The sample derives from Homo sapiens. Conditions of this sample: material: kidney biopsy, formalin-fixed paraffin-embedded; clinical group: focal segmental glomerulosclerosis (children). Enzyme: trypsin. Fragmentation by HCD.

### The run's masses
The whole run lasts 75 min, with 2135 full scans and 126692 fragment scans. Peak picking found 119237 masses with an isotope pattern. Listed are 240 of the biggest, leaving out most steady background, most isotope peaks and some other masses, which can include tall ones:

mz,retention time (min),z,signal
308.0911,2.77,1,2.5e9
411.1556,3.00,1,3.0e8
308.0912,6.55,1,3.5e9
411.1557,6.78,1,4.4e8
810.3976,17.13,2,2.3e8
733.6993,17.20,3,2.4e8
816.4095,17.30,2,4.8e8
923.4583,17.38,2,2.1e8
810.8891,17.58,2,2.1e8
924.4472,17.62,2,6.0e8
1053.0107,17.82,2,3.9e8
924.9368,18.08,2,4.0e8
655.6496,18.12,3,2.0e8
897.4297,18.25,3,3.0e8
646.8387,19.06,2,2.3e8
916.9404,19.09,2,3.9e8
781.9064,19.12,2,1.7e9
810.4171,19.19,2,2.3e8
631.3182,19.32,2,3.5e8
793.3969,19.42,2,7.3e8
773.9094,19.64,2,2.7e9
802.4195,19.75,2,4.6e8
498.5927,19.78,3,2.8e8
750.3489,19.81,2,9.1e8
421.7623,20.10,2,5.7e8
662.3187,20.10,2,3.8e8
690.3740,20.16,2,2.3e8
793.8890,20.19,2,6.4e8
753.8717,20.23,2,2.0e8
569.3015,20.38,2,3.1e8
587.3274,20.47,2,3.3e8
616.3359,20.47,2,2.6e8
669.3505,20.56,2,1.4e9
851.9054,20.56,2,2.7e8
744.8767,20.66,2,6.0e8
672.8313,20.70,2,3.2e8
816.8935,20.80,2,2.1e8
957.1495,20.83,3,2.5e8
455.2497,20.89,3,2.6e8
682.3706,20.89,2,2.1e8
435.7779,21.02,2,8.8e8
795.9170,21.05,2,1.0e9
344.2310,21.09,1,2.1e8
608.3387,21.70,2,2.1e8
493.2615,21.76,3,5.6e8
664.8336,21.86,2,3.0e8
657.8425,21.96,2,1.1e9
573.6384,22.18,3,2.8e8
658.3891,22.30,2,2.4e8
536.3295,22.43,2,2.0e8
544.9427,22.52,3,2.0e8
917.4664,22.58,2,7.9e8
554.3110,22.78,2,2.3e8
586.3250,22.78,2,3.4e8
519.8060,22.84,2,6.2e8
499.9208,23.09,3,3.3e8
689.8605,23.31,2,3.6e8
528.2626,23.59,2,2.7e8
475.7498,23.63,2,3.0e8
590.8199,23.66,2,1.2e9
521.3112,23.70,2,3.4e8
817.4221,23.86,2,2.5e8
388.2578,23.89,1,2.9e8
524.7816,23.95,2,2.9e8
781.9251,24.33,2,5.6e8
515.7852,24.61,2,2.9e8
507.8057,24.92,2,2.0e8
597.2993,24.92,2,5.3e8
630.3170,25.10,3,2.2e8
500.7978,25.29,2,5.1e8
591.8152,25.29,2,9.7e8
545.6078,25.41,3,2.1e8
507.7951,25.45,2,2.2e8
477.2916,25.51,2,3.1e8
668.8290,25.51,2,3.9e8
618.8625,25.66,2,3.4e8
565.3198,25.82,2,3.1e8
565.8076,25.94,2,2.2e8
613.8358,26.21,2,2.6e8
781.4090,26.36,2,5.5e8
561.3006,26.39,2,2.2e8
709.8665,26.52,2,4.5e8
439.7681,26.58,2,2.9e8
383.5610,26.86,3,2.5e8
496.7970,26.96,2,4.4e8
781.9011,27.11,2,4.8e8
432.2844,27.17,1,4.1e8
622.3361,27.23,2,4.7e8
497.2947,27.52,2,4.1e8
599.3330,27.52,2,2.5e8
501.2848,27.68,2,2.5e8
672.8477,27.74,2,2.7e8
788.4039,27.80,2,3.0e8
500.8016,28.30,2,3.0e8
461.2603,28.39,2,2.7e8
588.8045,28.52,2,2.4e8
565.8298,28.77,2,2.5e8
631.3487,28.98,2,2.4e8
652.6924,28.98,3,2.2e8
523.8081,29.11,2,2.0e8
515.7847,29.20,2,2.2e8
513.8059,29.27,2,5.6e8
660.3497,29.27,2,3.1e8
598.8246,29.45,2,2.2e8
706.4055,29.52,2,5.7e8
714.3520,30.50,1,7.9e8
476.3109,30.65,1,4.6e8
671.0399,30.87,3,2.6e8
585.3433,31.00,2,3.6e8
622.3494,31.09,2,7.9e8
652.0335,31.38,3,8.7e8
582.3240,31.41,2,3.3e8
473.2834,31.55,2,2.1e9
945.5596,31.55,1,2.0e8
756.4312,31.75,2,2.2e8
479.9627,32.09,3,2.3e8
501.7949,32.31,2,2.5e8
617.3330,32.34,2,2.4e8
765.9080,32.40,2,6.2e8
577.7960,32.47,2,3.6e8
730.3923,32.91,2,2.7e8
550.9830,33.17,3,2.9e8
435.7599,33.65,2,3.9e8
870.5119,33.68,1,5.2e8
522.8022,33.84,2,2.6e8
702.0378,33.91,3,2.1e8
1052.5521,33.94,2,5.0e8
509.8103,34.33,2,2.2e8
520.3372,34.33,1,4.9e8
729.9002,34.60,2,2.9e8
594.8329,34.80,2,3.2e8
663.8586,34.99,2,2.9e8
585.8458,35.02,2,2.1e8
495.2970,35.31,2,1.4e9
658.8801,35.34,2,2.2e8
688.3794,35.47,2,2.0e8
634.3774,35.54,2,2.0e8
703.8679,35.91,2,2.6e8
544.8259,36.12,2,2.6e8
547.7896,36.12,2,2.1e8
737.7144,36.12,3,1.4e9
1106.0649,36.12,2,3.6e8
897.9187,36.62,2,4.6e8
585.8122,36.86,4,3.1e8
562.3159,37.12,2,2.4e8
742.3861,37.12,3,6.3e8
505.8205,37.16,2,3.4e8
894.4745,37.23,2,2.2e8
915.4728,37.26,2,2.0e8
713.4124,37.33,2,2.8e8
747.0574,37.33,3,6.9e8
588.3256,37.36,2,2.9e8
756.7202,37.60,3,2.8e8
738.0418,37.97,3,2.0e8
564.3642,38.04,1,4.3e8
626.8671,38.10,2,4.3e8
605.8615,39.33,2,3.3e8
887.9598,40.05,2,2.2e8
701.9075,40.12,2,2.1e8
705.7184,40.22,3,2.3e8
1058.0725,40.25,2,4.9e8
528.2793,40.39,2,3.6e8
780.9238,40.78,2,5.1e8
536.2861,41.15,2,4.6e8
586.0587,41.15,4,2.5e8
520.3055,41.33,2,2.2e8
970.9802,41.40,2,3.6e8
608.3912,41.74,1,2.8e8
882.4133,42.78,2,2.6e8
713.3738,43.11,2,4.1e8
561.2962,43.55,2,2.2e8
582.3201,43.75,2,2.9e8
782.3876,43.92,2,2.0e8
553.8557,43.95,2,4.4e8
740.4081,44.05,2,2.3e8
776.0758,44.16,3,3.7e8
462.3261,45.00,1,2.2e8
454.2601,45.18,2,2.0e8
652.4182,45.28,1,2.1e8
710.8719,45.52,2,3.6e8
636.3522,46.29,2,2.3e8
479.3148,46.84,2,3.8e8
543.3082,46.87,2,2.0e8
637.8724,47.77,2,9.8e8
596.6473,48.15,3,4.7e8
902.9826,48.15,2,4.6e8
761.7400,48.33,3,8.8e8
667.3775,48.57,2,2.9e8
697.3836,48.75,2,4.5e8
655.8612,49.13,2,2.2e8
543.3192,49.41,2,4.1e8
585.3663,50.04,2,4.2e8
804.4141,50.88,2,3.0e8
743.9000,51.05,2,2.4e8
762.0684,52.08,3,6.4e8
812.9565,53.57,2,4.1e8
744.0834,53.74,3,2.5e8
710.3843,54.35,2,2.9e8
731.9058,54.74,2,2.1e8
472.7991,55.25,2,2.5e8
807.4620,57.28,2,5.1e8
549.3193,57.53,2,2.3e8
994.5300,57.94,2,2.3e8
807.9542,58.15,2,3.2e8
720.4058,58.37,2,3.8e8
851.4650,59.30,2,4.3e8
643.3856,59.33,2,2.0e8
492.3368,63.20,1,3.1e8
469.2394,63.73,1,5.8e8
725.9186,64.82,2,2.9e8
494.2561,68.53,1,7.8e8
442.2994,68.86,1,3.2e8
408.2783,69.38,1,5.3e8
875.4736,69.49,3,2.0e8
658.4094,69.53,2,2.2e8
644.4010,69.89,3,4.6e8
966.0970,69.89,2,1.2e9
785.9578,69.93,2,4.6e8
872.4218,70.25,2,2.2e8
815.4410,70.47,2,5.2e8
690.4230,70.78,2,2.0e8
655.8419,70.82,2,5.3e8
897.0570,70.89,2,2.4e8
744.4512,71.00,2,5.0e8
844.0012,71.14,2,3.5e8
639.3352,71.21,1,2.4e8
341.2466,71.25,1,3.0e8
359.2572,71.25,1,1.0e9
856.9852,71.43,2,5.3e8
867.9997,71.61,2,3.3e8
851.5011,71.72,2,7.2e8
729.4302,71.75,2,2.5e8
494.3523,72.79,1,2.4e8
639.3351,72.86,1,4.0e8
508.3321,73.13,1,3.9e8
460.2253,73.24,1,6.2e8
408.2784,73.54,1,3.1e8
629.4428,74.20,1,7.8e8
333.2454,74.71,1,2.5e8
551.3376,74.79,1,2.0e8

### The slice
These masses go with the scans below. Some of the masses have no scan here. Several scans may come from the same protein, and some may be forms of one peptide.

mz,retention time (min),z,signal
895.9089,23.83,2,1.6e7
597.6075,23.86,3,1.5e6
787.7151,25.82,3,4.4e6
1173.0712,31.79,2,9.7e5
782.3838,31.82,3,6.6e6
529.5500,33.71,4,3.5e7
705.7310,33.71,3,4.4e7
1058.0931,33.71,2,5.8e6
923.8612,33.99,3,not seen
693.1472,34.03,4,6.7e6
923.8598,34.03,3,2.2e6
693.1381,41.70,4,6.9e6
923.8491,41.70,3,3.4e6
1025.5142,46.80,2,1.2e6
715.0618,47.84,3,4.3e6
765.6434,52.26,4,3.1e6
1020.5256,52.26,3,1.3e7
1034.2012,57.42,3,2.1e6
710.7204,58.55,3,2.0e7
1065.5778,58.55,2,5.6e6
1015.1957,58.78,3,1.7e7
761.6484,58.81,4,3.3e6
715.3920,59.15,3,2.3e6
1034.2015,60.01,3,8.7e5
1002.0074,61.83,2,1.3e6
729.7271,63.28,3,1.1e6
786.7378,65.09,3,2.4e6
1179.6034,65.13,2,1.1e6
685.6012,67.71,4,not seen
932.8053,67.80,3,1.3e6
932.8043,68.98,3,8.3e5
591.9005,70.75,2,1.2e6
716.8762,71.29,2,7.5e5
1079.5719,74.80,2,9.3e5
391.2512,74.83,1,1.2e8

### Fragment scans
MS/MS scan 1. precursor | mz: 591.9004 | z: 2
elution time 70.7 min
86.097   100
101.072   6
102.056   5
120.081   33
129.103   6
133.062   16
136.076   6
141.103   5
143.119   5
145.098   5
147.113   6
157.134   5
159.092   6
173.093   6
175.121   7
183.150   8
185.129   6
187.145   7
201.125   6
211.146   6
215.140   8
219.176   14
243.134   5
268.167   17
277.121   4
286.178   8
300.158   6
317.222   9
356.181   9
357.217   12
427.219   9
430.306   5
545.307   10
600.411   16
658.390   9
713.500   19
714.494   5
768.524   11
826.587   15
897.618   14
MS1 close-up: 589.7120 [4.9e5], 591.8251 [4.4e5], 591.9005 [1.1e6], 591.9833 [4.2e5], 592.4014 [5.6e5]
Possible sequences:
  ATLAIIGLIGLK (0.99)
Source protein: Dimethylaniline monooxygenase [N-oxide-forming] 4 (FMO4, P31512)
Fragment annotation:
* 86.097 = imm(L/I)
* 129.103 = y1-H2O
* 145.098 = a2
* 147.113 = y1
* 157.134 = internal LA-CO
* 173.093 = b2
* 185.129 = internal LA
* 187.145 = internal TL-CO
* 215.140 = internal TL
* 268.167 = b3-H2O
* 286.178 = b3
* 317.222 = y3
* 357.217 = b4
* 430.306 = y4
* 600.411 = y6
* 713.500 = y7
* 826.587 = y8
* 897.618 = y9

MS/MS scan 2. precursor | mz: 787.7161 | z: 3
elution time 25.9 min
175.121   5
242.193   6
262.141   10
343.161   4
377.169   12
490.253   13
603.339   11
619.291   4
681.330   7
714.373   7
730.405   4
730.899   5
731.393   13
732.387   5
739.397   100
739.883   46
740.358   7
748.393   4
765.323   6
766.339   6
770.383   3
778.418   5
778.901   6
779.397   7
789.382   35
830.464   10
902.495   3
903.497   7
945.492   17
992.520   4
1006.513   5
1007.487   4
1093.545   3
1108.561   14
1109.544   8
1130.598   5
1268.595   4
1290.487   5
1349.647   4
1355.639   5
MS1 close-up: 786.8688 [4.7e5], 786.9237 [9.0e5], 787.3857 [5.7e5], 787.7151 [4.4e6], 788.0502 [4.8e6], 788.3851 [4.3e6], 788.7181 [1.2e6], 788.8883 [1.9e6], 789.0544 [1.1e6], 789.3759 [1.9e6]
Possible sequences:
  IKPGYM[Oxidation]GTAASC[Carbamidomethyl]YDVQIIDDK (0.99)
Source protein: Acyl-coenzyme A synthetase ACSM2A, mitochondrial (ACSM2A, Q08AH3)
Fragment annotation:
* 262.141 = y2
* 343.161 = internal DVQ
* 377.169 = y3
* 490.253 = y4
* 603.339 = y5
* 714.373 = y6-NH3
* 731.393 = y6
* 740.358 = y13-H2O++
* 766.339 = b14++
* 830.464 = y7
* 945.492 = y8
* 1006.513 = b10
* 1093.545 = b11
* 1108.561 = y9
* 1268.595 = y10
* 1355.639 = y11

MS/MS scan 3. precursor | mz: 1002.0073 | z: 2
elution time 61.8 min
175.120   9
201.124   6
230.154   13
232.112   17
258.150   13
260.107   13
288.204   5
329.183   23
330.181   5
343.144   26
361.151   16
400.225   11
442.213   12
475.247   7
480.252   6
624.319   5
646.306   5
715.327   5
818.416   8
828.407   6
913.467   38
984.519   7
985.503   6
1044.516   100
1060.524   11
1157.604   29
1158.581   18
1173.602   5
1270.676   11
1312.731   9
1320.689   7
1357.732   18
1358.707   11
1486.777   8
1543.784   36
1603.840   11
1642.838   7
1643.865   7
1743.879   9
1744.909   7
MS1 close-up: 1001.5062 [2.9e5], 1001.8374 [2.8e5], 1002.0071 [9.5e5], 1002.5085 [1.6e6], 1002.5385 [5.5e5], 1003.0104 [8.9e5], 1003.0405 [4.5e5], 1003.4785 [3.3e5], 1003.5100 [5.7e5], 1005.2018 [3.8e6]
Possible sequences:
  C[Carbamidomethyl]VTVGESLLPETLENWR (0.99)
Source protein: Acyl-coenzyme A synthetase ACSM2A, mitochondrial (ACSM2A, Q08AH3)
Fragment annotation:
* 175.120 = y1
* 201.124 = internal VT
* 232.112 = a2
* 260.107 = b2
* 343.144 = b3-H2O
* 361.151 = b3
* 442.213 = b4-H2O
* 475.247 = y3
* 818.416 = y6
* 828.407 = b8-H2O
* 913.467 = y16-NH3++
* 1044.516 = y8
* 1157.604 = y9
* 1270.676 = y10
* 1357.732 = y11
* 1486.777 = y12
* 1543.784 = y13
* 1642.838 = y14
* 1743.879 = y15

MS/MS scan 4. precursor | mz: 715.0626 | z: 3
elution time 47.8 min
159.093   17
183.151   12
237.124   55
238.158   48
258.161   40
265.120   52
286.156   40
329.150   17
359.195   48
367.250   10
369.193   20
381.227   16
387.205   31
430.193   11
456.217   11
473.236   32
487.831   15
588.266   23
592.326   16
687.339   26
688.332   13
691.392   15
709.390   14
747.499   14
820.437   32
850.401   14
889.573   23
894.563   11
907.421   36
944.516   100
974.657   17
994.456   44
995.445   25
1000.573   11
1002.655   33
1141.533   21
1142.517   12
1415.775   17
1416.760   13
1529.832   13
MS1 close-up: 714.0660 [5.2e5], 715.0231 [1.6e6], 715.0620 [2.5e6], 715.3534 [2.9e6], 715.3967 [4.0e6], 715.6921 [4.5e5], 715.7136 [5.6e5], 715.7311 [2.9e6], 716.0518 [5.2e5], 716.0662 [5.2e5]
Possible sequences:
  VK[Formyl]PIRPIGIFSGYVDNPDK (0.55)
  [Formyl]-VKPIRPIGIFSGYVDNPDK (0.30)
The peaks do not settle the modification site.
Source protein: Acyl-coenzyme A synthetase ACSM2A, mitochondrial (ACSM2A, Q08AH3)
Fragment annotation (best match):
* 237.124 = y4++
* 238.158 = b2-H2O
* 329.150 = internal VDN
* 359.195 = y3
* 367.250 = internal PIR
* 456.217 = y4-NH3
* 473.236 = y4
* 588.266 = y5
* 687.339 = y6
* 709.390 = precursor-NH3+++
* 850.401 = y7
* 889.573 = b8
* 907.421 = y8
* 944.516 = y17++
* 974.657 = a9
* 994.456 = y9
* 1002.655 = b9
* 1141.533 = y10

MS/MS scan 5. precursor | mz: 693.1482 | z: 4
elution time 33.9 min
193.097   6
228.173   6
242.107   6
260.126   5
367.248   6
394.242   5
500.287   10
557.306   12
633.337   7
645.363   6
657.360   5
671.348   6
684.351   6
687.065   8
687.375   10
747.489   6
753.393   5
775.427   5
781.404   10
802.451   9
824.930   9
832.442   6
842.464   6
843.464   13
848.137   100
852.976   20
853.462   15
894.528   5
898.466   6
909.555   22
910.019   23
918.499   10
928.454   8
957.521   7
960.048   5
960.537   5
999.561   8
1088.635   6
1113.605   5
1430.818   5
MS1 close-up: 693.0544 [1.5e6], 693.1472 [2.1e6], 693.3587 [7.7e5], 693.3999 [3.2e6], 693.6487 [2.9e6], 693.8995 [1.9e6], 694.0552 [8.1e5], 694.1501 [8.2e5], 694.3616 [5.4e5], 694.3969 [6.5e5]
Possible sequences: not identified

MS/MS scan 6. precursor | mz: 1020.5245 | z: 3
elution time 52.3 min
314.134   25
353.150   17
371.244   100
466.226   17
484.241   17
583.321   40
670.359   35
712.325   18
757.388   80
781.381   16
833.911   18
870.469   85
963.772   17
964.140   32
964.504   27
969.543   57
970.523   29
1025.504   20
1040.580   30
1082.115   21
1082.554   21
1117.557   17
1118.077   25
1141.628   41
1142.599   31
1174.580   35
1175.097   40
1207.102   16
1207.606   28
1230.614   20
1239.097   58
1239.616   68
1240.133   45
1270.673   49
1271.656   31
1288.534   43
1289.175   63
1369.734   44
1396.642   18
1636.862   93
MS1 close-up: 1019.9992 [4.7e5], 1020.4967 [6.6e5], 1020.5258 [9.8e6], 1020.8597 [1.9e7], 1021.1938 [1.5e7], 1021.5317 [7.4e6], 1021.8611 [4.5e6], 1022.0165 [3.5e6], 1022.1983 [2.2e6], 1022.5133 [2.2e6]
Possible sequences:
  IGPSEVENALM[Oxidation]EHPAVVETAVISSPDPVR (0.99)
Source protein: Acyl-coenzyme A synthetase ACSM2A, mitochondrial (ACSM2A, Q08AH3)
Fragment annotation:
* 314.134 = internal PSE
* 371.244 = y3
* 466.226 = b5-H2O
* 484.241 = b5
* 583.321 = y5
* 670.359 = y6
* 712.325 = b13++
* 757.388 = y7
* 870.469 = y8
* 969.543 = y9
* 1025.504 = y19++
* 1040.580 = y10
* 1117.557 = y21++
* 1141.628 = y11
* 1142.599 = y22-CH4SO++
* 1174.580 = y22++
* 1230.614 = b24-NH3++
* 1239.097 = b24++
* 1270.673 = y12
* 1369.734 = y13
* 1636.862 = y16

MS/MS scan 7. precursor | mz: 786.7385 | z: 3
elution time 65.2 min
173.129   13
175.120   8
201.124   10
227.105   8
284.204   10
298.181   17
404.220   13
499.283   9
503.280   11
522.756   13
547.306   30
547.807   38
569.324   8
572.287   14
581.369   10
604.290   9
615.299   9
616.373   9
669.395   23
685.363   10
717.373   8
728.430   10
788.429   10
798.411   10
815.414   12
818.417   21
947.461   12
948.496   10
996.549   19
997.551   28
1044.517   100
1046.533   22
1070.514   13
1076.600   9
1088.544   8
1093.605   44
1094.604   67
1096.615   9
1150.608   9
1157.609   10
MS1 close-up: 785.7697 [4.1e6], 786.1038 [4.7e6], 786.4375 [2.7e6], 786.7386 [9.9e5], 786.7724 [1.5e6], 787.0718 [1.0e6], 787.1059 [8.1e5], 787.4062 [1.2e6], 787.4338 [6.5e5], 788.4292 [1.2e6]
Relative to scan 3, this peptide measures about 355.19 Da heavier. Shared peaks include scan 3's y1, y6, y8 and y9. Moved by the same mass: scan 3's b2 to 615.299 (b5 here).
Possible sequences:
  LQNC[Carbamidomethyl]VTVGESLLPETLENWR (0.90)
Source protein: Acyl-coenzyme A synthetase ACSM2A, mitochondrial (ACSM2A, Q08AH3)
Fragment annotation:
* 175.120 = y1
* 522.756 = y8++
* 604.290 = y4
* 615.299 = b5
* 717.373 = y5
* 815.414 = b7
* 818.417 = y6
* 947.461 = y7
* 1044.517 = y8
* 1070.514 = b10-H2O
* 1157.609 = y9

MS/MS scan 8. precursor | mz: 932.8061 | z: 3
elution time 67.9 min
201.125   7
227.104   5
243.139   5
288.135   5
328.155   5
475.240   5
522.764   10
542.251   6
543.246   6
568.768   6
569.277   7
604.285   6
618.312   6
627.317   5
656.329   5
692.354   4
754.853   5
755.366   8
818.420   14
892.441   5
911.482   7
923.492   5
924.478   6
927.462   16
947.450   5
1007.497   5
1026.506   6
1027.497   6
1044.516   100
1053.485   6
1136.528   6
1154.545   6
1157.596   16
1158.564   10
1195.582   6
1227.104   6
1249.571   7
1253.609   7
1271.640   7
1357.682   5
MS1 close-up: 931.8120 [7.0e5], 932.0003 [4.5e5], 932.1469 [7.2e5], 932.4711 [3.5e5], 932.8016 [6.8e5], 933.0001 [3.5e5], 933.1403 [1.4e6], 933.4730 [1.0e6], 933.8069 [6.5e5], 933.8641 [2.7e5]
Possible sequences:
  FPH[Carbamidomethyl]LQNC[Carbamidomethyl]VTVGESLLPETLENWR (0.25)
  [Carbamidomethyl]-FPHLQNC[Carbamidomethyl]VTVGESLLPETLENWR (0.05)
The peaks do not settle the modification site.
Source protein: Acyl-coenzyme A synthetase ACSM2A, mitochondrial (ACSM2A, Q08AH3), if the peptide is right
Fragment annotation (best match):
* 201.125 = internal VT
* 227.104 = internal PE
* 475.240 = y3
* 522.764 = y8++
* 568.768 = b9-H2O++
* 604.285 = y4
* 618.312 = b10-H2O++
* 627.317 = b10++
* 754.853 = b13-H2O++
* 818.420 = y6
* 947.450 = y7
* 1026.506 = y8-H2O
* 1027.497 = y8-NH3
* 1044.516 = y8
* 1053.485 = b8
* 1136.528 = b9-H2O
* 1154.545 = b9
* 1157.596 = y9
* 1253.609 = b10

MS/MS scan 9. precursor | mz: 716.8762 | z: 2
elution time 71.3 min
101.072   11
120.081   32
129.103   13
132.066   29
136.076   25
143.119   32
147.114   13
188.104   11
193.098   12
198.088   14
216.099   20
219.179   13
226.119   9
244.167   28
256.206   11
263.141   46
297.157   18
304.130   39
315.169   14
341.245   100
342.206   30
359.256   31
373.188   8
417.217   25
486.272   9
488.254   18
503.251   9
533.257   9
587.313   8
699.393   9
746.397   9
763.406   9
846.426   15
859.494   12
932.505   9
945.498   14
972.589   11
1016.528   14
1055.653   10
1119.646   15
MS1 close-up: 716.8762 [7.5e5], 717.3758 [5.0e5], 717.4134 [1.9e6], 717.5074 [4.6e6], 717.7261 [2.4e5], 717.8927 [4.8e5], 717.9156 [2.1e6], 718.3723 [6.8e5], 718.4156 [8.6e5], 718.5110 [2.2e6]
Possible sequences:
  [Formyl]-FQLAVEALEQEK (0.90)
Source protein: Nestin (NES, P48681)
Fragment annotation:
* 101.072 = imm(Q)
* 120.081 = imm(F)
* 129.103 = y1-H2O
* 147.114 = y1
* 304.130 = b2
* 417.217 = b3
* 488.254 = b4
* 533.257 = y4
* 587.313 = b5
* 846.426 = y7
* 945.498 = y8
* 1016.528 = y9

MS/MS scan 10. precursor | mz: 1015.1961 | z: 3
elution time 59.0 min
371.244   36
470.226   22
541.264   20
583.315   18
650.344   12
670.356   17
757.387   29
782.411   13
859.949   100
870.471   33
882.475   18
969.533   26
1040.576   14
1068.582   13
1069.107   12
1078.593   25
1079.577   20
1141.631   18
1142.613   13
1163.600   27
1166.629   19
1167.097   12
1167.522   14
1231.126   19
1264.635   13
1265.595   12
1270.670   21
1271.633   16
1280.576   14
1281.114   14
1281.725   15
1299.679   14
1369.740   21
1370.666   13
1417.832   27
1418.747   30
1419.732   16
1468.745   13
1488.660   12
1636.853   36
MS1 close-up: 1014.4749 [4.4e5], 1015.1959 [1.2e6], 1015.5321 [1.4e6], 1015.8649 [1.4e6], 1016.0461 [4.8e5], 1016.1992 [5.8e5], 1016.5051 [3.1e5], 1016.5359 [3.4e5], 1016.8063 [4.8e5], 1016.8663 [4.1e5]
Against scan 6, this peptide measures about 15.99 Da lighter. The peaks in common include that scan's y6, y7, y8, y9, y10, y11, y12 and y13. Moved by the same mass, divided by the ion's charge: that scan's b24++ to 1231.126.
Possible sequences:
  IGPSEVENALMEHPAVVETAVISSPDPVR (0.90)
Source protein: Acyl-coenzyme A synthetase ACSM2A, mitochondrial (ACSM2A, Q08AH3)
Fragment annotation:
* 371.244 = y3
* 583.315 = b6
* 670.356 = y6
* 757.387 = y7
* 870.471 = y8
* 969.533 = y9
* 1040.576 = y10
* 1141.631 = y11
* 1231.126 = b24++
* 1270.670 = y12
* 1369.740 = y13

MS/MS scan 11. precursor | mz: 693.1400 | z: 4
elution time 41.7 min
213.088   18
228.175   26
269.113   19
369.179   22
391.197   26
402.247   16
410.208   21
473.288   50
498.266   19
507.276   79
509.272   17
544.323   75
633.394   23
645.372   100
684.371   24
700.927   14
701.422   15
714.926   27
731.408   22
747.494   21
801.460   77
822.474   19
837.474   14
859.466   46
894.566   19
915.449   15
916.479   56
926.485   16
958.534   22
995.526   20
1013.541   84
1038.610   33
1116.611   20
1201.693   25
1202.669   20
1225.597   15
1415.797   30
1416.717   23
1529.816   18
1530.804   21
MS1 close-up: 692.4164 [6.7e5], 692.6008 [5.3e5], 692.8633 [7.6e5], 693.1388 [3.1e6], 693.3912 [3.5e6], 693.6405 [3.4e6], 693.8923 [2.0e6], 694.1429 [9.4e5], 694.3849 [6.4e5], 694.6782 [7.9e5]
Possible sequences:
  VKPIRPIGIFSGYVDNPDK[Formyl]TAANIR (0.40)
Source protein: Acyl-coenzyme A synthetase ACSM2A, mitochondrial (ACSM2A, Q08AH3), if the peptide is right
Fragment annotation:
* 213.088 = internal PD
* 228.175 = b2
* 369.179 = internal PDK[Formyl]
* 402.247 = y3
* 473.288 = y4
* 498.266 = y9-H2O++
* 507.276 = y9++
* 544.323 = y5
* 633.394 = b12++
* 645.372 = y6
* 714.926 = b13++
* 801.460 = y7
* 916.479 = y8
* 995.526 = y9-H2O
* 1013.541 = y9
* 1225.597 = y11-NH3

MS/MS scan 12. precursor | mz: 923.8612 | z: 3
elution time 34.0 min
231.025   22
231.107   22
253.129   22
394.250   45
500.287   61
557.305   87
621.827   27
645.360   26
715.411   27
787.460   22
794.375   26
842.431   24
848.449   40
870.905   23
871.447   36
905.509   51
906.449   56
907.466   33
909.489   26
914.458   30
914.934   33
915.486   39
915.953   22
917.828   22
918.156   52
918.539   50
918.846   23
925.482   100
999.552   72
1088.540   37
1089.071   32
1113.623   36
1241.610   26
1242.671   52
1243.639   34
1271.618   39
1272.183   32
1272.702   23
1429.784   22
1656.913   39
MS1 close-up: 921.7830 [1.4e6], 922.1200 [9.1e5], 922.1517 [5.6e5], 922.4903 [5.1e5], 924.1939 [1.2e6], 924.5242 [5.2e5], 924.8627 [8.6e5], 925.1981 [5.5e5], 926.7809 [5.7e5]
Possible sequences: no reliable match

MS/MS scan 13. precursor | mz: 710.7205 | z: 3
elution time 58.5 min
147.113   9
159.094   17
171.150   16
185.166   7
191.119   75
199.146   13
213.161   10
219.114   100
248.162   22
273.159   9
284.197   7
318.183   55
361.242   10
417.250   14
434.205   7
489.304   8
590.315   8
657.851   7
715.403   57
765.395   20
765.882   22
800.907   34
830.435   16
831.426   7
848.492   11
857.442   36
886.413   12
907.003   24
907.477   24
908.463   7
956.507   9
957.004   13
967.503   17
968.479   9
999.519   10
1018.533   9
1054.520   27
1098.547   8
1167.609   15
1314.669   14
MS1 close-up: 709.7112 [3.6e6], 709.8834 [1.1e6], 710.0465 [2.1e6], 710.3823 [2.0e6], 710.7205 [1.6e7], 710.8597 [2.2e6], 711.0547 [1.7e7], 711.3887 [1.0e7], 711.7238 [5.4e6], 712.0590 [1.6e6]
Possible sequences:
  AFVVLASQFLSHDPEQLTK (0.99)
Source protein: Acyl-coenzyme A synthetase ACSM2A, mitochondrial (ACSM2A, Q08AH3)
Fragment annotation:
* 147.113 = y1
* 171.150 = internal VV-CO
* 185.166 = internal VL-CO
* 191.119 = a2
* 199.146 = internal VV
* 213.161 = internal VL
* 219.114 = b2
* 248.162 = y2
* 284.197 = internal VLA
* 318.183 = b3
* 361.242 = y3
* 417.250 = b4
* 434.205 = internal ASQF
* 489.304 = y4
* 657.851 = y11++
* 715.403 = y6
* 765.395 = y13++
* 800.907 = y14++
* 830.435 = y7
* 857.442 = y15++
* 956.507 = y17++
* 957.004 = y17++ isotope
* 967.503 = y8
* 1054.520 = y9
* 1167.609 = y10
* 1314.669 = y11

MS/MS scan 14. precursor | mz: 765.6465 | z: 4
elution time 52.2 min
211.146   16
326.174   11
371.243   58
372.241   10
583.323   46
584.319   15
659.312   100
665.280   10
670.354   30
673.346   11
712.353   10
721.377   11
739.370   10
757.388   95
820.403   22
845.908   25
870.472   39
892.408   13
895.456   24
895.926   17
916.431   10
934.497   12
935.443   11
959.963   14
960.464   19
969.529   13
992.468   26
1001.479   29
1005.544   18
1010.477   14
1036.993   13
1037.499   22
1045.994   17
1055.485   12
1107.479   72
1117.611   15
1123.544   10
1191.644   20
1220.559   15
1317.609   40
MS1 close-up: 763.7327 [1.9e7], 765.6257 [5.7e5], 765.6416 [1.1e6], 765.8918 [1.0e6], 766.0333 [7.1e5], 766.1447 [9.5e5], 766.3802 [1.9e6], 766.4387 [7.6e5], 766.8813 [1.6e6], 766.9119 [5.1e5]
Same neutral mass as scan 6, at another charge and at about the same time. The peaks in common include scan 6's y3, y5, y6, y7, y8 and y9.
Possible sequences:
  IGPSEVENALM[Oxidation]EHPAVVETAVISSPDPVR (0.90)
Source protein: Acyl-coenzyme A synthetase ACSM2A, mitochondrial (ACSM2A, Q08AH3)
Fragment annotation:
* 371.243 = y3
* 583.323 = y5
* 670.354 = y6
* 712.353 = b7
* 739.370 = y7-H2O
* 757.388 = y7
* 845.908 = b16++
* 870.472 = y8
* 895.456 = b17++
* 959.963 = b18++
* 960.464 = b18++ isotope
* 969.529 = y9
* 1001.479 = b19-H2O++
* 1010.477 = b19++
* 1036.993 = b20-H2O++
* 1037.499 = b20-NH3++
* 1045.994 = b20++
Probable co-eluting peptide: TIPIDGDFFSYTR/2 at m/z 766.38, with y6 820.403, y9 1107.479, y10 1220.559, y11 1317.609

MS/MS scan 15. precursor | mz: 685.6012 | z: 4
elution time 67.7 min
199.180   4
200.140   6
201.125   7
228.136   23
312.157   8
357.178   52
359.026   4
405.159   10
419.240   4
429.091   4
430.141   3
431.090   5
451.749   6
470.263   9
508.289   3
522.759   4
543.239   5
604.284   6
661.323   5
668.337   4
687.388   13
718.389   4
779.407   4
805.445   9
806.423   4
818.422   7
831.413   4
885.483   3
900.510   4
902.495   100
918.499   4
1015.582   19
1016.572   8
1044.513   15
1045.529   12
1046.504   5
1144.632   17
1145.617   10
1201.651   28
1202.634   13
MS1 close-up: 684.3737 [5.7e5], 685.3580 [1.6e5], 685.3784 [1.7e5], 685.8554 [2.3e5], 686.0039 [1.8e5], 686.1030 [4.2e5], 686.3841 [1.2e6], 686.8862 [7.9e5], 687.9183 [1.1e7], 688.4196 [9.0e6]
Against scan 7, this peptide measures about 381.18 Da heavier. Shared peaks include scan 7's y4, y6, y8 and y8++.
Possible sequences:
  FPHLQNC[Carbamidomethyl]VTVGESLLPETLENWR (0.60)
Source protein: Acyl-coenzyme A synthetase ACSM2A, mitochondrial (ACSM2A, Q08AH3), if the peptide is right
Fragment annotation:
* 522.759 = y8++
* 604.284 = y4
* 818.422 = y6
* 1044.513 = y8

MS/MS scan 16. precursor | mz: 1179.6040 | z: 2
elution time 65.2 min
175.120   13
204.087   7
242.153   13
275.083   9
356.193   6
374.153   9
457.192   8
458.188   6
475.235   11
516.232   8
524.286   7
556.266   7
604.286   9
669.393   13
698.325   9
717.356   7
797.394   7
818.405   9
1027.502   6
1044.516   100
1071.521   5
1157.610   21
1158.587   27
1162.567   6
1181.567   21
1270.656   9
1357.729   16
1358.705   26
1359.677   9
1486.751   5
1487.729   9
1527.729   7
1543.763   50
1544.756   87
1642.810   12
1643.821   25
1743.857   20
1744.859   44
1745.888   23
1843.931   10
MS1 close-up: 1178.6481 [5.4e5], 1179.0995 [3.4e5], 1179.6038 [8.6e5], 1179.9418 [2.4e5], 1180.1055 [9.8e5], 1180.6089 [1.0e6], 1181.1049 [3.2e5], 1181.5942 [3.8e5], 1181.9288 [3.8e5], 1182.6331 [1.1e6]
The same neutral mass as scan 7, at another charge and at about the same time. Shared peaks include that scan's y1, y4, y5, y6, y8 and y9.
Possible sequences:
  LQNC[Carbamidomethyl]VTVGESLLPETLENWR (0.99)
Source protein: Acyl-coenzyme A synthetase ACSM2A, mitochondrial (ACSM2A, Q08AH3)
Fragment annotation:
* 175.120 = y1
* 242.153 = b2
* 275.083 = internal NC[Carbamidomethyl]
* 356.193 = b3
* 475.235 = y3
* 516.232 = b4
* 604.286 = y4
* 698.325 = b6-H2O
* 717.356 = y5
* 797.394 = b7-H2O
* 818.405 = y6
* 1027.502 = y8-NH3
* 1044.516 = y8
* 1157.610 = y9
* 1270.656 = y10
* 1357.729 = y11
* 1486.751 = y12
* 1543.763 = y13
* 1544.756 = y13 isotope
* 1743.857 = y15

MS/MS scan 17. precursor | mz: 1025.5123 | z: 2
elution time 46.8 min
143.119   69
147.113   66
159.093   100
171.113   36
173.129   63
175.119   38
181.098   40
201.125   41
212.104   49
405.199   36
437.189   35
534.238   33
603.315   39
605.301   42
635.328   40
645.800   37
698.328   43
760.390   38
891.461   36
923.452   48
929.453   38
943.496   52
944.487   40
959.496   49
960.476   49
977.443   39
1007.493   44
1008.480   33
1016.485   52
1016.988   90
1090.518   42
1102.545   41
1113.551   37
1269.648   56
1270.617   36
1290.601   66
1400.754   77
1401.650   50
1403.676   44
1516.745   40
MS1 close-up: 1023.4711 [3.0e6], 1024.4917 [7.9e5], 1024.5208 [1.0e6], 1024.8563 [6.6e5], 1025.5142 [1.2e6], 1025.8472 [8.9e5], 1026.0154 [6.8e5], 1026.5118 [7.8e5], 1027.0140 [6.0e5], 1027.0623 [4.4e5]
Possible sequences:
  RFEETGQELAELLEEEK (0.90)
Source protein: ADP-ribosylation factor-like protein 3 (ARL3, P36405)
Fragment annotation:
* 147.113 = y1
* 405.199 = y3
* 534.238 = y4
* 645.800 = b11++
* 960.476 = y8
* 977.443 = b8
* 1016.485 = precursor-H2O++
* 1016.988 = precursor-NH3++
* 1090.518 = b9
* 1290.601 = b11
* 1403.676 = b12
* 1516.745 = b13

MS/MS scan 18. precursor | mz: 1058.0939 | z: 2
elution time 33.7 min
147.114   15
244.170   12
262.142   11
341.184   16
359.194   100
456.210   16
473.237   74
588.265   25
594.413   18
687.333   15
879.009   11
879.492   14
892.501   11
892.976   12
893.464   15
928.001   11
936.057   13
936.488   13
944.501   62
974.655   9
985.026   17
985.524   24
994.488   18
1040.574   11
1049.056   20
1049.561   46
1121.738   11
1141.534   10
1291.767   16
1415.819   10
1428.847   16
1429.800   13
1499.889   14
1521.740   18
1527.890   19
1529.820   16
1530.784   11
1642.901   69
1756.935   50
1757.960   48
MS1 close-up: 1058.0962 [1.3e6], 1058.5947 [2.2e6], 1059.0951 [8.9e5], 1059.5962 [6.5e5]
Possible sequences:
  VKPIRPIGIFSGYVDNPDK (0.99)
Source protein: Acyl-coenzyme A synthetase ACSM2A, mitochondrial (ACSM2A, Q08AH3)
Fragment annotation:
* 147.114 = y1
* 262.142 = y2
* 341.184 = y3-H2O
* 359.194 = y3
* 456.210 = y4-NH3
* 473.237 = y4
* 588.265 = y5
* 594.413 = b5
* 687.333 = y6
* 944.501 = y17++
* 974.655 = b9
* 985.026 = b18++
* 985.524 = b18++ isotope
* 1049.561 = precursor-NH3++
* 1121.738 = b10
* 1141.534 = y10
* 1428.847 = b13
* 1521.740 = y14
* 1527.890 = b14
* 1642.901 = b15

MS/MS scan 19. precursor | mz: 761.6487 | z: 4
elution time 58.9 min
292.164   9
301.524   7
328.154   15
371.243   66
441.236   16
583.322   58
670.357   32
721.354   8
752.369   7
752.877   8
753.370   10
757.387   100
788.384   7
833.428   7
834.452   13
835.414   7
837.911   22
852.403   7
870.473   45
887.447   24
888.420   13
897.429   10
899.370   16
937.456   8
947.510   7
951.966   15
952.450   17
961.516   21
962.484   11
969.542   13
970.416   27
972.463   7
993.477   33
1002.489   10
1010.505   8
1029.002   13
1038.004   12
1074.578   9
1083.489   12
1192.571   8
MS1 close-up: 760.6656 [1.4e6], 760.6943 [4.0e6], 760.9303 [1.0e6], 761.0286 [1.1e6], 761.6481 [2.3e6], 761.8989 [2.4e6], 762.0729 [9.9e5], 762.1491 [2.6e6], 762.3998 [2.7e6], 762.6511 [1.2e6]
The same neutral mass as scan 10, at another charge and at about the same time. Recurring here: scan 10's y3, y6, y7, y8 and y9.
Possible sequences:
  IGPSEVENALMEHPAVVETAVISSPDPVR (0.90)
Source protein: Acyl-coenzyme A synthetase ACSM2A, mitochondrial (ACSM2A, Q08AH3)
Fragment annotation:
* 292.164 = y5++
* 371.243 = y3
* 583.322 = y5
* 670.357 = y6
* 757.387 = y7
* 788.384 = b15++
* 837.911 = b16++
* 870.473 = y8
* 887.447 = b17++
* 897.429 = b9
* 951.966 = b18++
* 969.542 = y9
* 993.477 = b10-NH3
* 1002.489 = b19++
* 1010.505 = b10
* 1029.002 = b20-H2O++
* 1038.004 = b20++

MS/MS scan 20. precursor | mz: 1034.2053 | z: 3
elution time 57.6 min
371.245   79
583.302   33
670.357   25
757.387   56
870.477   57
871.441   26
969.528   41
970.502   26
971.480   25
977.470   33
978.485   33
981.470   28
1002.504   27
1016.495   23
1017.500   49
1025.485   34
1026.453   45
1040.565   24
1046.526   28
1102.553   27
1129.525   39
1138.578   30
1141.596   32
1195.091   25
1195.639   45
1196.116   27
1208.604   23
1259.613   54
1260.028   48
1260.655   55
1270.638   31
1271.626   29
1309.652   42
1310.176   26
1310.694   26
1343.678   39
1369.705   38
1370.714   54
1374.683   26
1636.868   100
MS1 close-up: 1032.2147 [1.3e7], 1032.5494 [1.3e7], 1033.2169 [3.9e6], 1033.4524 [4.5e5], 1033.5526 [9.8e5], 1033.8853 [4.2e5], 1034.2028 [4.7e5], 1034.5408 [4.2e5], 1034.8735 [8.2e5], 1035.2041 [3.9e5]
Possible sequences:
  IGPSEVENALMEH[Carbamidomethyl]PAVVETAVISSPDPVR (0.30)
  IGPSEVENALM[Carbamidomethyl]EHPAVVETAVISSPDPVR (0.05)
The peaks do not settle the modification site.
Source protein: Acyl-coenzyme A synthetase ACSM2A, mitochondrial (ACSM2A, Q08AH3), if the peptide is right
Fragment annotation (best match):
* 371.245 = y3
* 583.302 = b6
* 670.357 = y6
* 757.387 = y7
* 870.477 = y8
* 969.528 = y9
* 971.480 = b18-H2O++
* 1040.565 = y10
* 1102.553 = y20++
* 1141.596 = y11
* 1195.091 = y22++
* 1259.613 = b24++
* 1270.638 = y12
* 1369.705 = y13
* 1370.714 = y13 isotope
* 1636.868 = y16

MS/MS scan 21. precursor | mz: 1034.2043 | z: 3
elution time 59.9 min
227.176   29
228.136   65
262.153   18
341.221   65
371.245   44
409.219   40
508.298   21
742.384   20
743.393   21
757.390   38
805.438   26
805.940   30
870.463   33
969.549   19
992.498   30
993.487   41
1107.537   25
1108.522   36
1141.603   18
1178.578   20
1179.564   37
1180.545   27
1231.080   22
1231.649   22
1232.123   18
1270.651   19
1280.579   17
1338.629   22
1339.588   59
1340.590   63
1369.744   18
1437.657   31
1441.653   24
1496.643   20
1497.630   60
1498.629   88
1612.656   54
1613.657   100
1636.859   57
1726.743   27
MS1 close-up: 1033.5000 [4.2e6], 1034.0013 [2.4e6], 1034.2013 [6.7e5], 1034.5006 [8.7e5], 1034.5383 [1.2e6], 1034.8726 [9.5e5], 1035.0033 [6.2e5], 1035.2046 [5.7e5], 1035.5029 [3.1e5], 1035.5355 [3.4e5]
Possible sequences:
  [Carbamidomethyl]-IGPSEVENALMEHPAVVETAVISSPDPVR (0.35)
Source protein: Acyl-coenzyme A synthetase ACSM2A, mitochondrial (ACSM2A, Q08AH3), if the peptide is right
Fragment annotation:
* 228.136 = b2
* 371.245 = y3
* 757.390 = y7
* 870.463 = y8
* 969.549 = y9
* 1107.537 = b21-NH3++
* 1141.603 = y11
* 1180.545 = b11-H2O
* 1270.651 = y12
* 1369.744 = y13
* 1636.859 = y16

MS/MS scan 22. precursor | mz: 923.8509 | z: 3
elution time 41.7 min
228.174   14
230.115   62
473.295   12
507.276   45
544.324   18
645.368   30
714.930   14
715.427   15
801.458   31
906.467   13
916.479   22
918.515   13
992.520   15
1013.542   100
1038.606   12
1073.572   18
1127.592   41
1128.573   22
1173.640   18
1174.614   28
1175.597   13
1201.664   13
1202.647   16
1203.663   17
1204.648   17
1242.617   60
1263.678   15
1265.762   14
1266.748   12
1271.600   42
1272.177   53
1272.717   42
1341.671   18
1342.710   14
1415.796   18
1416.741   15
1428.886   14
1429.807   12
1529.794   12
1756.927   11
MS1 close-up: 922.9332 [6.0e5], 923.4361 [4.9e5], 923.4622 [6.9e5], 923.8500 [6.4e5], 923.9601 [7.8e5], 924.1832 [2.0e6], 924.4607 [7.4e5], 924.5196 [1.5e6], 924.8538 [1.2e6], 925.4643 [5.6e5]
Possible sequences:
  VKPIRPIGIFSGYVDNPDK[Formyl]TAANIR (0.40)
Source protein: Acyl-coenzyme A synthetase ACSM2A, mitochondrial (ACSM2A, Q08AH3), if the peptide is right
Fragment annotation:
* 228.174 = b2
* 473.295 = y4
* 507.276 = y9++
* 544.324 = y5
* 645.368 = y6
* 714.930 = b13++
* 715.427 = b13++ isotope
* 801.458 = y7
* 916.479 = y8
* 918.515 = b17-H2O++
* 1013.542 = y9
* 1127.592 = y10
* 1242.617 = y11
* 1265.762 = b12
* 1341.671 = y12

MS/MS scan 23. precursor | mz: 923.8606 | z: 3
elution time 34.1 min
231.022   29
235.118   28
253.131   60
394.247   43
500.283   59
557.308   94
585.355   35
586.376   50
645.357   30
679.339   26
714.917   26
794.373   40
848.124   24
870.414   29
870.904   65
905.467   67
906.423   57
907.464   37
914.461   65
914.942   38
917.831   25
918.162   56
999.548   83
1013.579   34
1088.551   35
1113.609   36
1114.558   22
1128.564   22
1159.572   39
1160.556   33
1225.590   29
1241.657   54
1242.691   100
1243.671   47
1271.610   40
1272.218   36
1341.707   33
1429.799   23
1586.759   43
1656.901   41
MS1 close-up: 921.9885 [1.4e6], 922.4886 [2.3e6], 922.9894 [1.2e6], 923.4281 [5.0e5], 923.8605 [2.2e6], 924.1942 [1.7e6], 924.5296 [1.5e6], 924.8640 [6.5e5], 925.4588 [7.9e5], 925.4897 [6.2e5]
Possible sequences: not identified

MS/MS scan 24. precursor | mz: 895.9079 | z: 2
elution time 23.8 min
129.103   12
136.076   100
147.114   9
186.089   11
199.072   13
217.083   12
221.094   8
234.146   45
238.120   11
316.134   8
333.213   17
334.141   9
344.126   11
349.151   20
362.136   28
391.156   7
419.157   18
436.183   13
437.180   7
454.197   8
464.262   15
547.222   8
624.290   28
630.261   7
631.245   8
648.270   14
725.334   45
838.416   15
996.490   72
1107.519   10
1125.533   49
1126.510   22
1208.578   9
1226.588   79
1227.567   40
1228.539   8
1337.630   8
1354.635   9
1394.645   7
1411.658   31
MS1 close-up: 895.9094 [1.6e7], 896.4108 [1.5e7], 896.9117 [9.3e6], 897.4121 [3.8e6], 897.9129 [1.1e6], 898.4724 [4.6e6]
Possible sequences:
  ESYGQTETGLTC[Carbamidomethyl]MVSK (0.99)
Source protein: Acyl-coenzyme A synthetase ACSM2A, mitochondrial (ACSM2A, Q08AH3)
Fragment annotation:
* 129.103 = y1-H2O
* 136.076 = imm(Y)
* 147.114 = y1
* 186.089 = internal GQ
* 199.072 = b2-H2O
* 217.083 = b2
* 221.094 = internal YG
* 234.146 = y2
* 333.213 = y3
* 349.151 = internal YGQ
* 362.136 = b3-H2O
* 419.157 = b4-H2O
* 436.183 = internal SYGQ
* 464.262 = y4
* 547.222 = b5-H2O
* 624.290 = y5
* 648.270 = b6-H2O
* 725.334 = y6
* 838.416 = y7
* 996.490 = y9
* 1107.519 = y10-H2O
* 1125.533 = y10
* 1208.578 = y11-H2O
* 1226.588 = y11
* 1337.630 = y12-NH3
* 1354.635 = y12
* 1394.645 = y13-NH3
* 1411.658 = y13

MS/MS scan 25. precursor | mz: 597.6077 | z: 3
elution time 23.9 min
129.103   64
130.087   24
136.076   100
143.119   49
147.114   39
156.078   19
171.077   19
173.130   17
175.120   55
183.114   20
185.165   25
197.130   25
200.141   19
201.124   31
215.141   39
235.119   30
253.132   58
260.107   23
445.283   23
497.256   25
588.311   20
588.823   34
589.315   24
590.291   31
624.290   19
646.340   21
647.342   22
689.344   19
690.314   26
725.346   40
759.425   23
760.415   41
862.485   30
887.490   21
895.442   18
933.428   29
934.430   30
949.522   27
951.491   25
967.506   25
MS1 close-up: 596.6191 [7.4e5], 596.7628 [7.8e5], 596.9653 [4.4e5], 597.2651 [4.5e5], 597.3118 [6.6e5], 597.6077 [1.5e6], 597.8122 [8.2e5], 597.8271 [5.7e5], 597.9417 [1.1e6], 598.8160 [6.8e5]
Same neutral mass as scan 24, in a different charge state and at about the same time. The peaks in common include that scan's y1, y5 and y6.
Possible sequences:
  ESYGQTETGLTC[Carbamidomethyl]MVSK (0.90)
Source protein: Acyl-coenzyme A synthetase ACSM2A, mitochondrial (ACSM2A, Q08AH3)
Fragment annotation:
* 129.103 = y1-H2O
* 130.087 = y1-NH3
* 136.076 = imm(Y)
* 147.114 = y1
* 624.290 = y5
* 725.346 = y6
* 895.442 = y8

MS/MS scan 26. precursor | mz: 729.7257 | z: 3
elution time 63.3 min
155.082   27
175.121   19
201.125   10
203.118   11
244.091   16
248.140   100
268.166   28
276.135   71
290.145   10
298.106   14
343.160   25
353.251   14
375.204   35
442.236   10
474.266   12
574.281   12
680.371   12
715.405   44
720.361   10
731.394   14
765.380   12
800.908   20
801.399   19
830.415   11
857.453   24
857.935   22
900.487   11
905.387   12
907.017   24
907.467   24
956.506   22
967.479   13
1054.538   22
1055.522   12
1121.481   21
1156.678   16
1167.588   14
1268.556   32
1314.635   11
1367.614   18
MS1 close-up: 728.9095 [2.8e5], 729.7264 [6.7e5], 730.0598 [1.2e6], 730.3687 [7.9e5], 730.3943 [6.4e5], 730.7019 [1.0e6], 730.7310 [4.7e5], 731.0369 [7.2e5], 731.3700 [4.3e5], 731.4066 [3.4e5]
Relative to scan 13, the neutral mass is about 57.02 Da heavier. Shared peaks include that scan's y6, y10, y13++, y14++, y15++ and y17++. Shifted by that mass: that scan's b2 to 276.135, b3 to 375.204, b4 to 474.266.
Possible sequences:
  [Carbamidomethyl]-AFVVLASQFLSHDPEQLTK (0.65)
Source protein: Acyl-coenzyme A synthetase ACSM2A, mitochondrial (ACSM2A, Q08AH3), if the peptide is right
Fragment annotation:
* 248.140 = a2
* 276.135 = b2
* 375.204 = b3
* 474.266 = b4
* 715.405 = y6
* 765.380 = y13++
* 800.908 = y14++
* 830.415 = y7
* 857.453 = y15++
* 956.506 = y17++
* 967.479 = y8
* 1167.588 = y10

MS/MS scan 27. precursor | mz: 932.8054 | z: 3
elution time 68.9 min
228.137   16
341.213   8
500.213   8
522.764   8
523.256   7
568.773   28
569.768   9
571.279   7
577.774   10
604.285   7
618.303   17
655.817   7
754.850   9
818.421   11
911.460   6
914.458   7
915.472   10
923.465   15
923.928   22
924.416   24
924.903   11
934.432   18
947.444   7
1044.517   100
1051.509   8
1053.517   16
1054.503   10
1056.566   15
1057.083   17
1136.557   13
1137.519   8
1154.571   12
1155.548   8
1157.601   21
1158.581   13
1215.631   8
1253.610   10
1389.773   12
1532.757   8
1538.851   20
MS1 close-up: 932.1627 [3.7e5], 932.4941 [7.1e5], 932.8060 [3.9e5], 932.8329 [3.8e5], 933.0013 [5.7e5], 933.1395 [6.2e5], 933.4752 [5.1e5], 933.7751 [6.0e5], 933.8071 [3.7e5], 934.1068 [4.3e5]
Possible sequences:
  FPH[Carbamidomethyl]LQNC[Carbamidomethyl]VTVGESLLPETLENWR (0.20)
  [Carbamidomethyl]-FPHLQNC[Carbamidomethyl]VTVGESLLPETLENWR (0.15)
The peaks do not settle the modification site.
Source protein: Acyl-coenzyme A synthetase ACSM2A, mitochondrial (ACSM2A, Q08AH3), if the peptide is right
Fragment annotation (best match):
* 522.764 = y8++
* 568.773 = b9-H2O++
* 577.774 = b9++
* 604.285 = y4
* 618.303 = b10-H2O++
* 655.817 = b11++
* 754.850 = b13-H2O++
* 818.421 = y6
* 947.444 = y7
* 1044.517 = y8
* 1137.519 = b9-NH3
* 1157.601 = y9
* 1253.610 = b10

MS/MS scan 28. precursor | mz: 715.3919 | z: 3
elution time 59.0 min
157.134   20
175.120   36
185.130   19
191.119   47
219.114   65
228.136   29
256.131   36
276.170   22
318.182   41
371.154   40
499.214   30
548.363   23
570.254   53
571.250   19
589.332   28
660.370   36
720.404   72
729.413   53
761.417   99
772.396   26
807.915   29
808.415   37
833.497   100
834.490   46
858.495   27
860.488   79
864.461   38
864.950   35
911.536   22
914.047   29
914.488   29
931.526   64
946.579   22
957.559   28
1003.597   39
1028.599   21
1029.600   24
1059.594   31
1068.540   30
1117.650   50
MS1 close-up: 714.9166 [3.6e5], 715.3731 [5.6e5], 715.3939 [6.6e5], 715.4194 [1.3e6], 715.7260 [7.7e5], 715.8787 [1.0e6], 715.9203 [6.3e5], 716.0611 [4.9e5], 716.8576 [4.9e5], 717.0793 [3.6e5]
Possible sequences:
  AFVVLASQFLSHDPE[Methyl]QLTK (0.30)
  AFVVLASQFLSHDPEQLTK[Methyl] (0.05)
The peaks do not settle the modification site.
Source protein: Acyl-coenzyme A synthetase ACSM2A, mitochondrial (ACSM2A, Q08AH3), if the peptide is right
Fragment annotation (best match):
* 191.119 = a2
* 219.114 = b2
* 318.182 = b3
* 729.413 = y6
* 772.396 = y13++
* 807.915 = y14++
* 808.415 = y14++ isotope
* 864.461 = y15++
* 1059.594 = b10-NH3
* 1068.540 = y9

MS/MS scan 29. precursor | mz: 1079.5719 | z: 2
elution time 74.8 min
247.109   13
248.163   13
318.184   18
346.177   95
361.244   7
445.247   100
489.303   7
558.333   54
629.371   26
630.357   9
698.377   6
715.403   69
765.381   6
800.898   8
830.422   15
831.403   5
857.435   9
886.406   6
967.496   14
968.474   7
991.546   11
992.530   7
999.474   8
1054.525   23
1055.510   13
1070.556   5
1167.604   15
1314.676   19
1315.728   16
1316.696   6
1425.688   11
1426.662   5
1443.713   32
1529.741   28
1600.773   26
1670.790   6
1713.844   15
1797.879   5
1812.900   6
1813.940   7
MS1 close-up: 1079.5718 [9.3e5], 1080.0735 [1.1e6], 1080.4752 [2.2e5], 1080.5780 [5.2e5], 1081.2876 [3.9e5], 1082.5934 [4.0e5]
Against scan 13, the neutral mass is about 27.99 Da heavier. The peaks in common include that scan's y7, y8, y9, y10, y11, y13++, y14++ and y15++. Shifted by that mass: that scan's b2 to 247.109, b3 to 346.177, b4 to 445.247.
Possible sequences:
  [Formyl]-AFVVLASQFLSHDPEQLTK (0.90)
Source protein: Acyl-coenzyme A synthetase ACSM2A, mitochondrial (ACSM2A, Q08AH3)
Fragment annotation:
* 247.109 = b2
* 248.163 = y2
* 318.184 = a3
* 346.177 = b3
* 361.244 = y3
* 445.247 = b4
* 489.303 = y4
* 558.333 = b5
* 629.371 = b6
* 698.377 = b7-H2O
* 715.403 = y6
* 765.381 = y13++
* 800.898 = y14++
* 830.422 = y7
* 857.435 = y15++
* 967.496 = y8
* 1054.525 = y9
* 1070.556 = precursor-H2O++
* 1167.604 = y10
* 1314.676 = y11
* 1425.688 = b13-H2O
* 1443.713 = b13
* 1529.741 = y13
* 1600.773 = y14
* 1797.879 = b16

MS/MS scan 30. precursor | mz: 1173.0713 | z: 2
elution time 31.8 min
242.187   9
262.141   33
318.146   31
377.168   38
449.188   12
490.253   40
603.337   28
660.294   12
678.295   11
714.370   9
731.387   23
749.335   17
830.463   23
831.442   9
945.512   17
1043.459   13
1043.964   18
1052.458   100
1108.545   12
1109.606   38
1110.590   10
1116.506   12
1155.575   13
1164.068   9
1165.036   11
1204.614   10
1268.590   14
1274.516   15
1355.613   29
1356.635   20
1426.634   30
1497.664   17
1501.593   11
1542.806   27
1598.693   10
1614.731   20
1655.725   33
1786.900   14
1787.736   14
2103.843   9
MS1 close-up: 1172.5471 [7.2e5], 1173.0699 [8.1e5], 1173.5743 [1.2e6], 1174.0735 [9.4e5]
Relative to scan 2, the neutral mass is about 16.00 Da lighter. Shared peaks include that scan's y3, y4, y5, y6, y7, y9, y10 and y11.
Possible sequences:
  IKPGYMGTAASC[Carbamidomethyl]YDVQIIDDK (0.99)
Source protein: Acyl-coenzyme A synthetase ACSM2A, mitochondrial (ACSM2A, Q08AH3)
Fragment annotation:
* 242.187 = b2
* 262.141 = y2
* 318.146 = internal PGY
* 377.168 = y3
* 449.188 = internal PGYM
* 490.253 = y4
* 603.337 = y5
* 714.370 = y6-NH3
* 731.387 = y6
* 749.335 = y13++
* 830.463 = y7
* 1043.459 = y19-H2O++
* 1043.964 = y19-NH3++
* 1052.458 = y19++
* 1108.545 = y9
* 1116.506 = y20++
* 1164.068 = precursor-H2O++
* 1268.590 = y10
* 1355.613 = y11
* 1426.634 = y12
* 1497.664 = y13
* 1614.731 = b15

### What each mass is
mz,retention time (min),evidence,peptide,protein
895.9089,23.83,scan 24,ESYGQTETGLTC[Carbamidomethyl]MVSK,ACSM2A
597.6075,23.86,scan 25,ESYGQTETGLTC[Carbamidomethyl]MVSK,ACSM2A
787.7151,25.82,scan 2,IKPGYM[Oxidation]GTAASC[Carbamidomethyl]YDVQIIDDK,ACSM2A
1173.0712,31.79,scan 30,IKPGYMGTAASC[Carbamidomethyl]YDVQIIDDK,ACSM2A
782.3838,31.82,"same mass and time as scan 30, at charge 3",IKPGYMGTAASC[Carbamidomethyl]YDVQIIDDK,ACSM2A
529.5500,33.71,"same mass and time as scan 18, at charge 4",VKPIRPIGIFSGYVDNPDK,ACSM2A
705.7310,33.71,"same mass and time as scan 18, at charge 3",VKPIRPIGIFSGYVDNPDK,ACSM2A
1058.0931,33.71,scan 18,VKPIRPIGIFSGYVDNPDK,ACSM2A
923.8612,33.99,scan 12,unknown,-
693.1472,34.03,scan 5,unknown,-
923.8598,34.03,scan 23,unknown,-
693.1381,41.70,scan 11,VKPIRPIGIFSGYVDNPDK[Formyl]TAANIR (only a guess),"ACSM2A, if the peptide is right"
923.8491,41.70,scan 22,VKPIRPIGIFSGYVDNPDK[Formyl]TAANIR (only a guess),"ACSM2A, if the peptide is right"
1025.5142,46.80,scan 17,RFEETGQELAELLEEEK,ARL3
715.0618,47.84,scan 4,VK[Formyl]PIRPIGIFSGYVDNPDK (site uncertain),ACSM2A
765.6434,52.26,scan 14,IGPSEVENALM[Oxidation]EHPAVVETAVISSPDPVR,ACSM2A
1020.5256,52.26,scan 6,IGPSEVENALM[Oxidation]EHPAVVETAVISSPDPVR,ACSM2A
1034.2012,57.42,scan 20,IGPSEVENALMEH[Carbamidomethyl]PAVVETAVISSPDPVR (only a guess),"ACSM2A, if the peptide is right"
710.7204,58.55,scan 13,AFVVLASQFLSHDPEQLTK,ACSM2A
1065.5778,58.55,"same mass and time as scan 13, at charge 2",AFVVLASQFLSHDPEQLTK,ACSM2A
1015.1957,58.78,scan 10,IGPSEVENALMEHPAVVETAVISSPDPVR,ACSM2A
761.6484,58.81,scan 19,IGPSEVENALMEHPAVVETAVISSPDPVR,ACSM2A
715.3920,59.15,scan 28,AFVVLASQFLSHDPE[Methyl]QLTK (only a guess),"ACSM2A, if the peptide is right"
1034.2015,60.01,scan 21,[Carbamidomethyl]-IGPSEVENALMEHPAVVETAVISSPDPVR (only a guess),"ACSM2A, if the peptide is right"
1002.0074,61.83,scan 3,C[Carbamidomethyl]VTVGESLLPETLENWR,ACSM2A
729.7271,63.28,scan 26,[Carbamidomethyl]-AFVVLASQFLSHDPEQLTK (uncertain),"ACSM2A, if the peptide is right"
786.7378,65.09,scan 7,LQNC[Carbamidomethyl]VTVGESLLPETLENWR,ACSM2A
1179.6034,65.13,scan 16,LQNC[Carbamidomethyl]VTVGESLLPETLENWR,ACSM2A
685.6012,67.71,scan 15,FPHLQNC[Carbamidomethyl]VTVGESLLPETLENWR (uncertain),"ACSM2A, if the peptide is right"
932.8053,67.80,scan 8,FPH[Carbamidomethyl]LQNC[Carbamidomethyl]VTVGESLLPETLENWR (only a guess),"ACSM2A, if the peptide is right"
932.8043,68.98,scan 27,FPH[Carbamidomethyl]LQNC[Carbamidomethyl]VTVGESLLPETLENWR (only a guess),"ACSM2A, if the peptide is right"
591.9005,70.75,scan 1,ATLAIIGLIGLK,FMO4
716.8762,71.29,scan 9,[Formyl]-FQLAVEALEQEK,NES
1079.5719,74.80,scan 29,[Formyl]-AFVVLASQFLSHDPEQLTK,ACSM2A
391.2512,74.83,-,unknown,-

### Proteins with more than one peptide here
- Scans 2, 3, 4, 6, 7, 10, 13, 14, 16, 18, 19, 24, 25, 29 and 30: 7 peptides of Acyl-coenzyme A synthetase ACSM2A, mitochondrial (ACSM2A, Q08AH3). These scans cover residues 331-350, 359-374, 378-398, 414-432, 473-501 and 507-525 of its 577 residues. Scans 8, 11, 15, 20, 21, 22, 26, 27 and 28 may belong here too.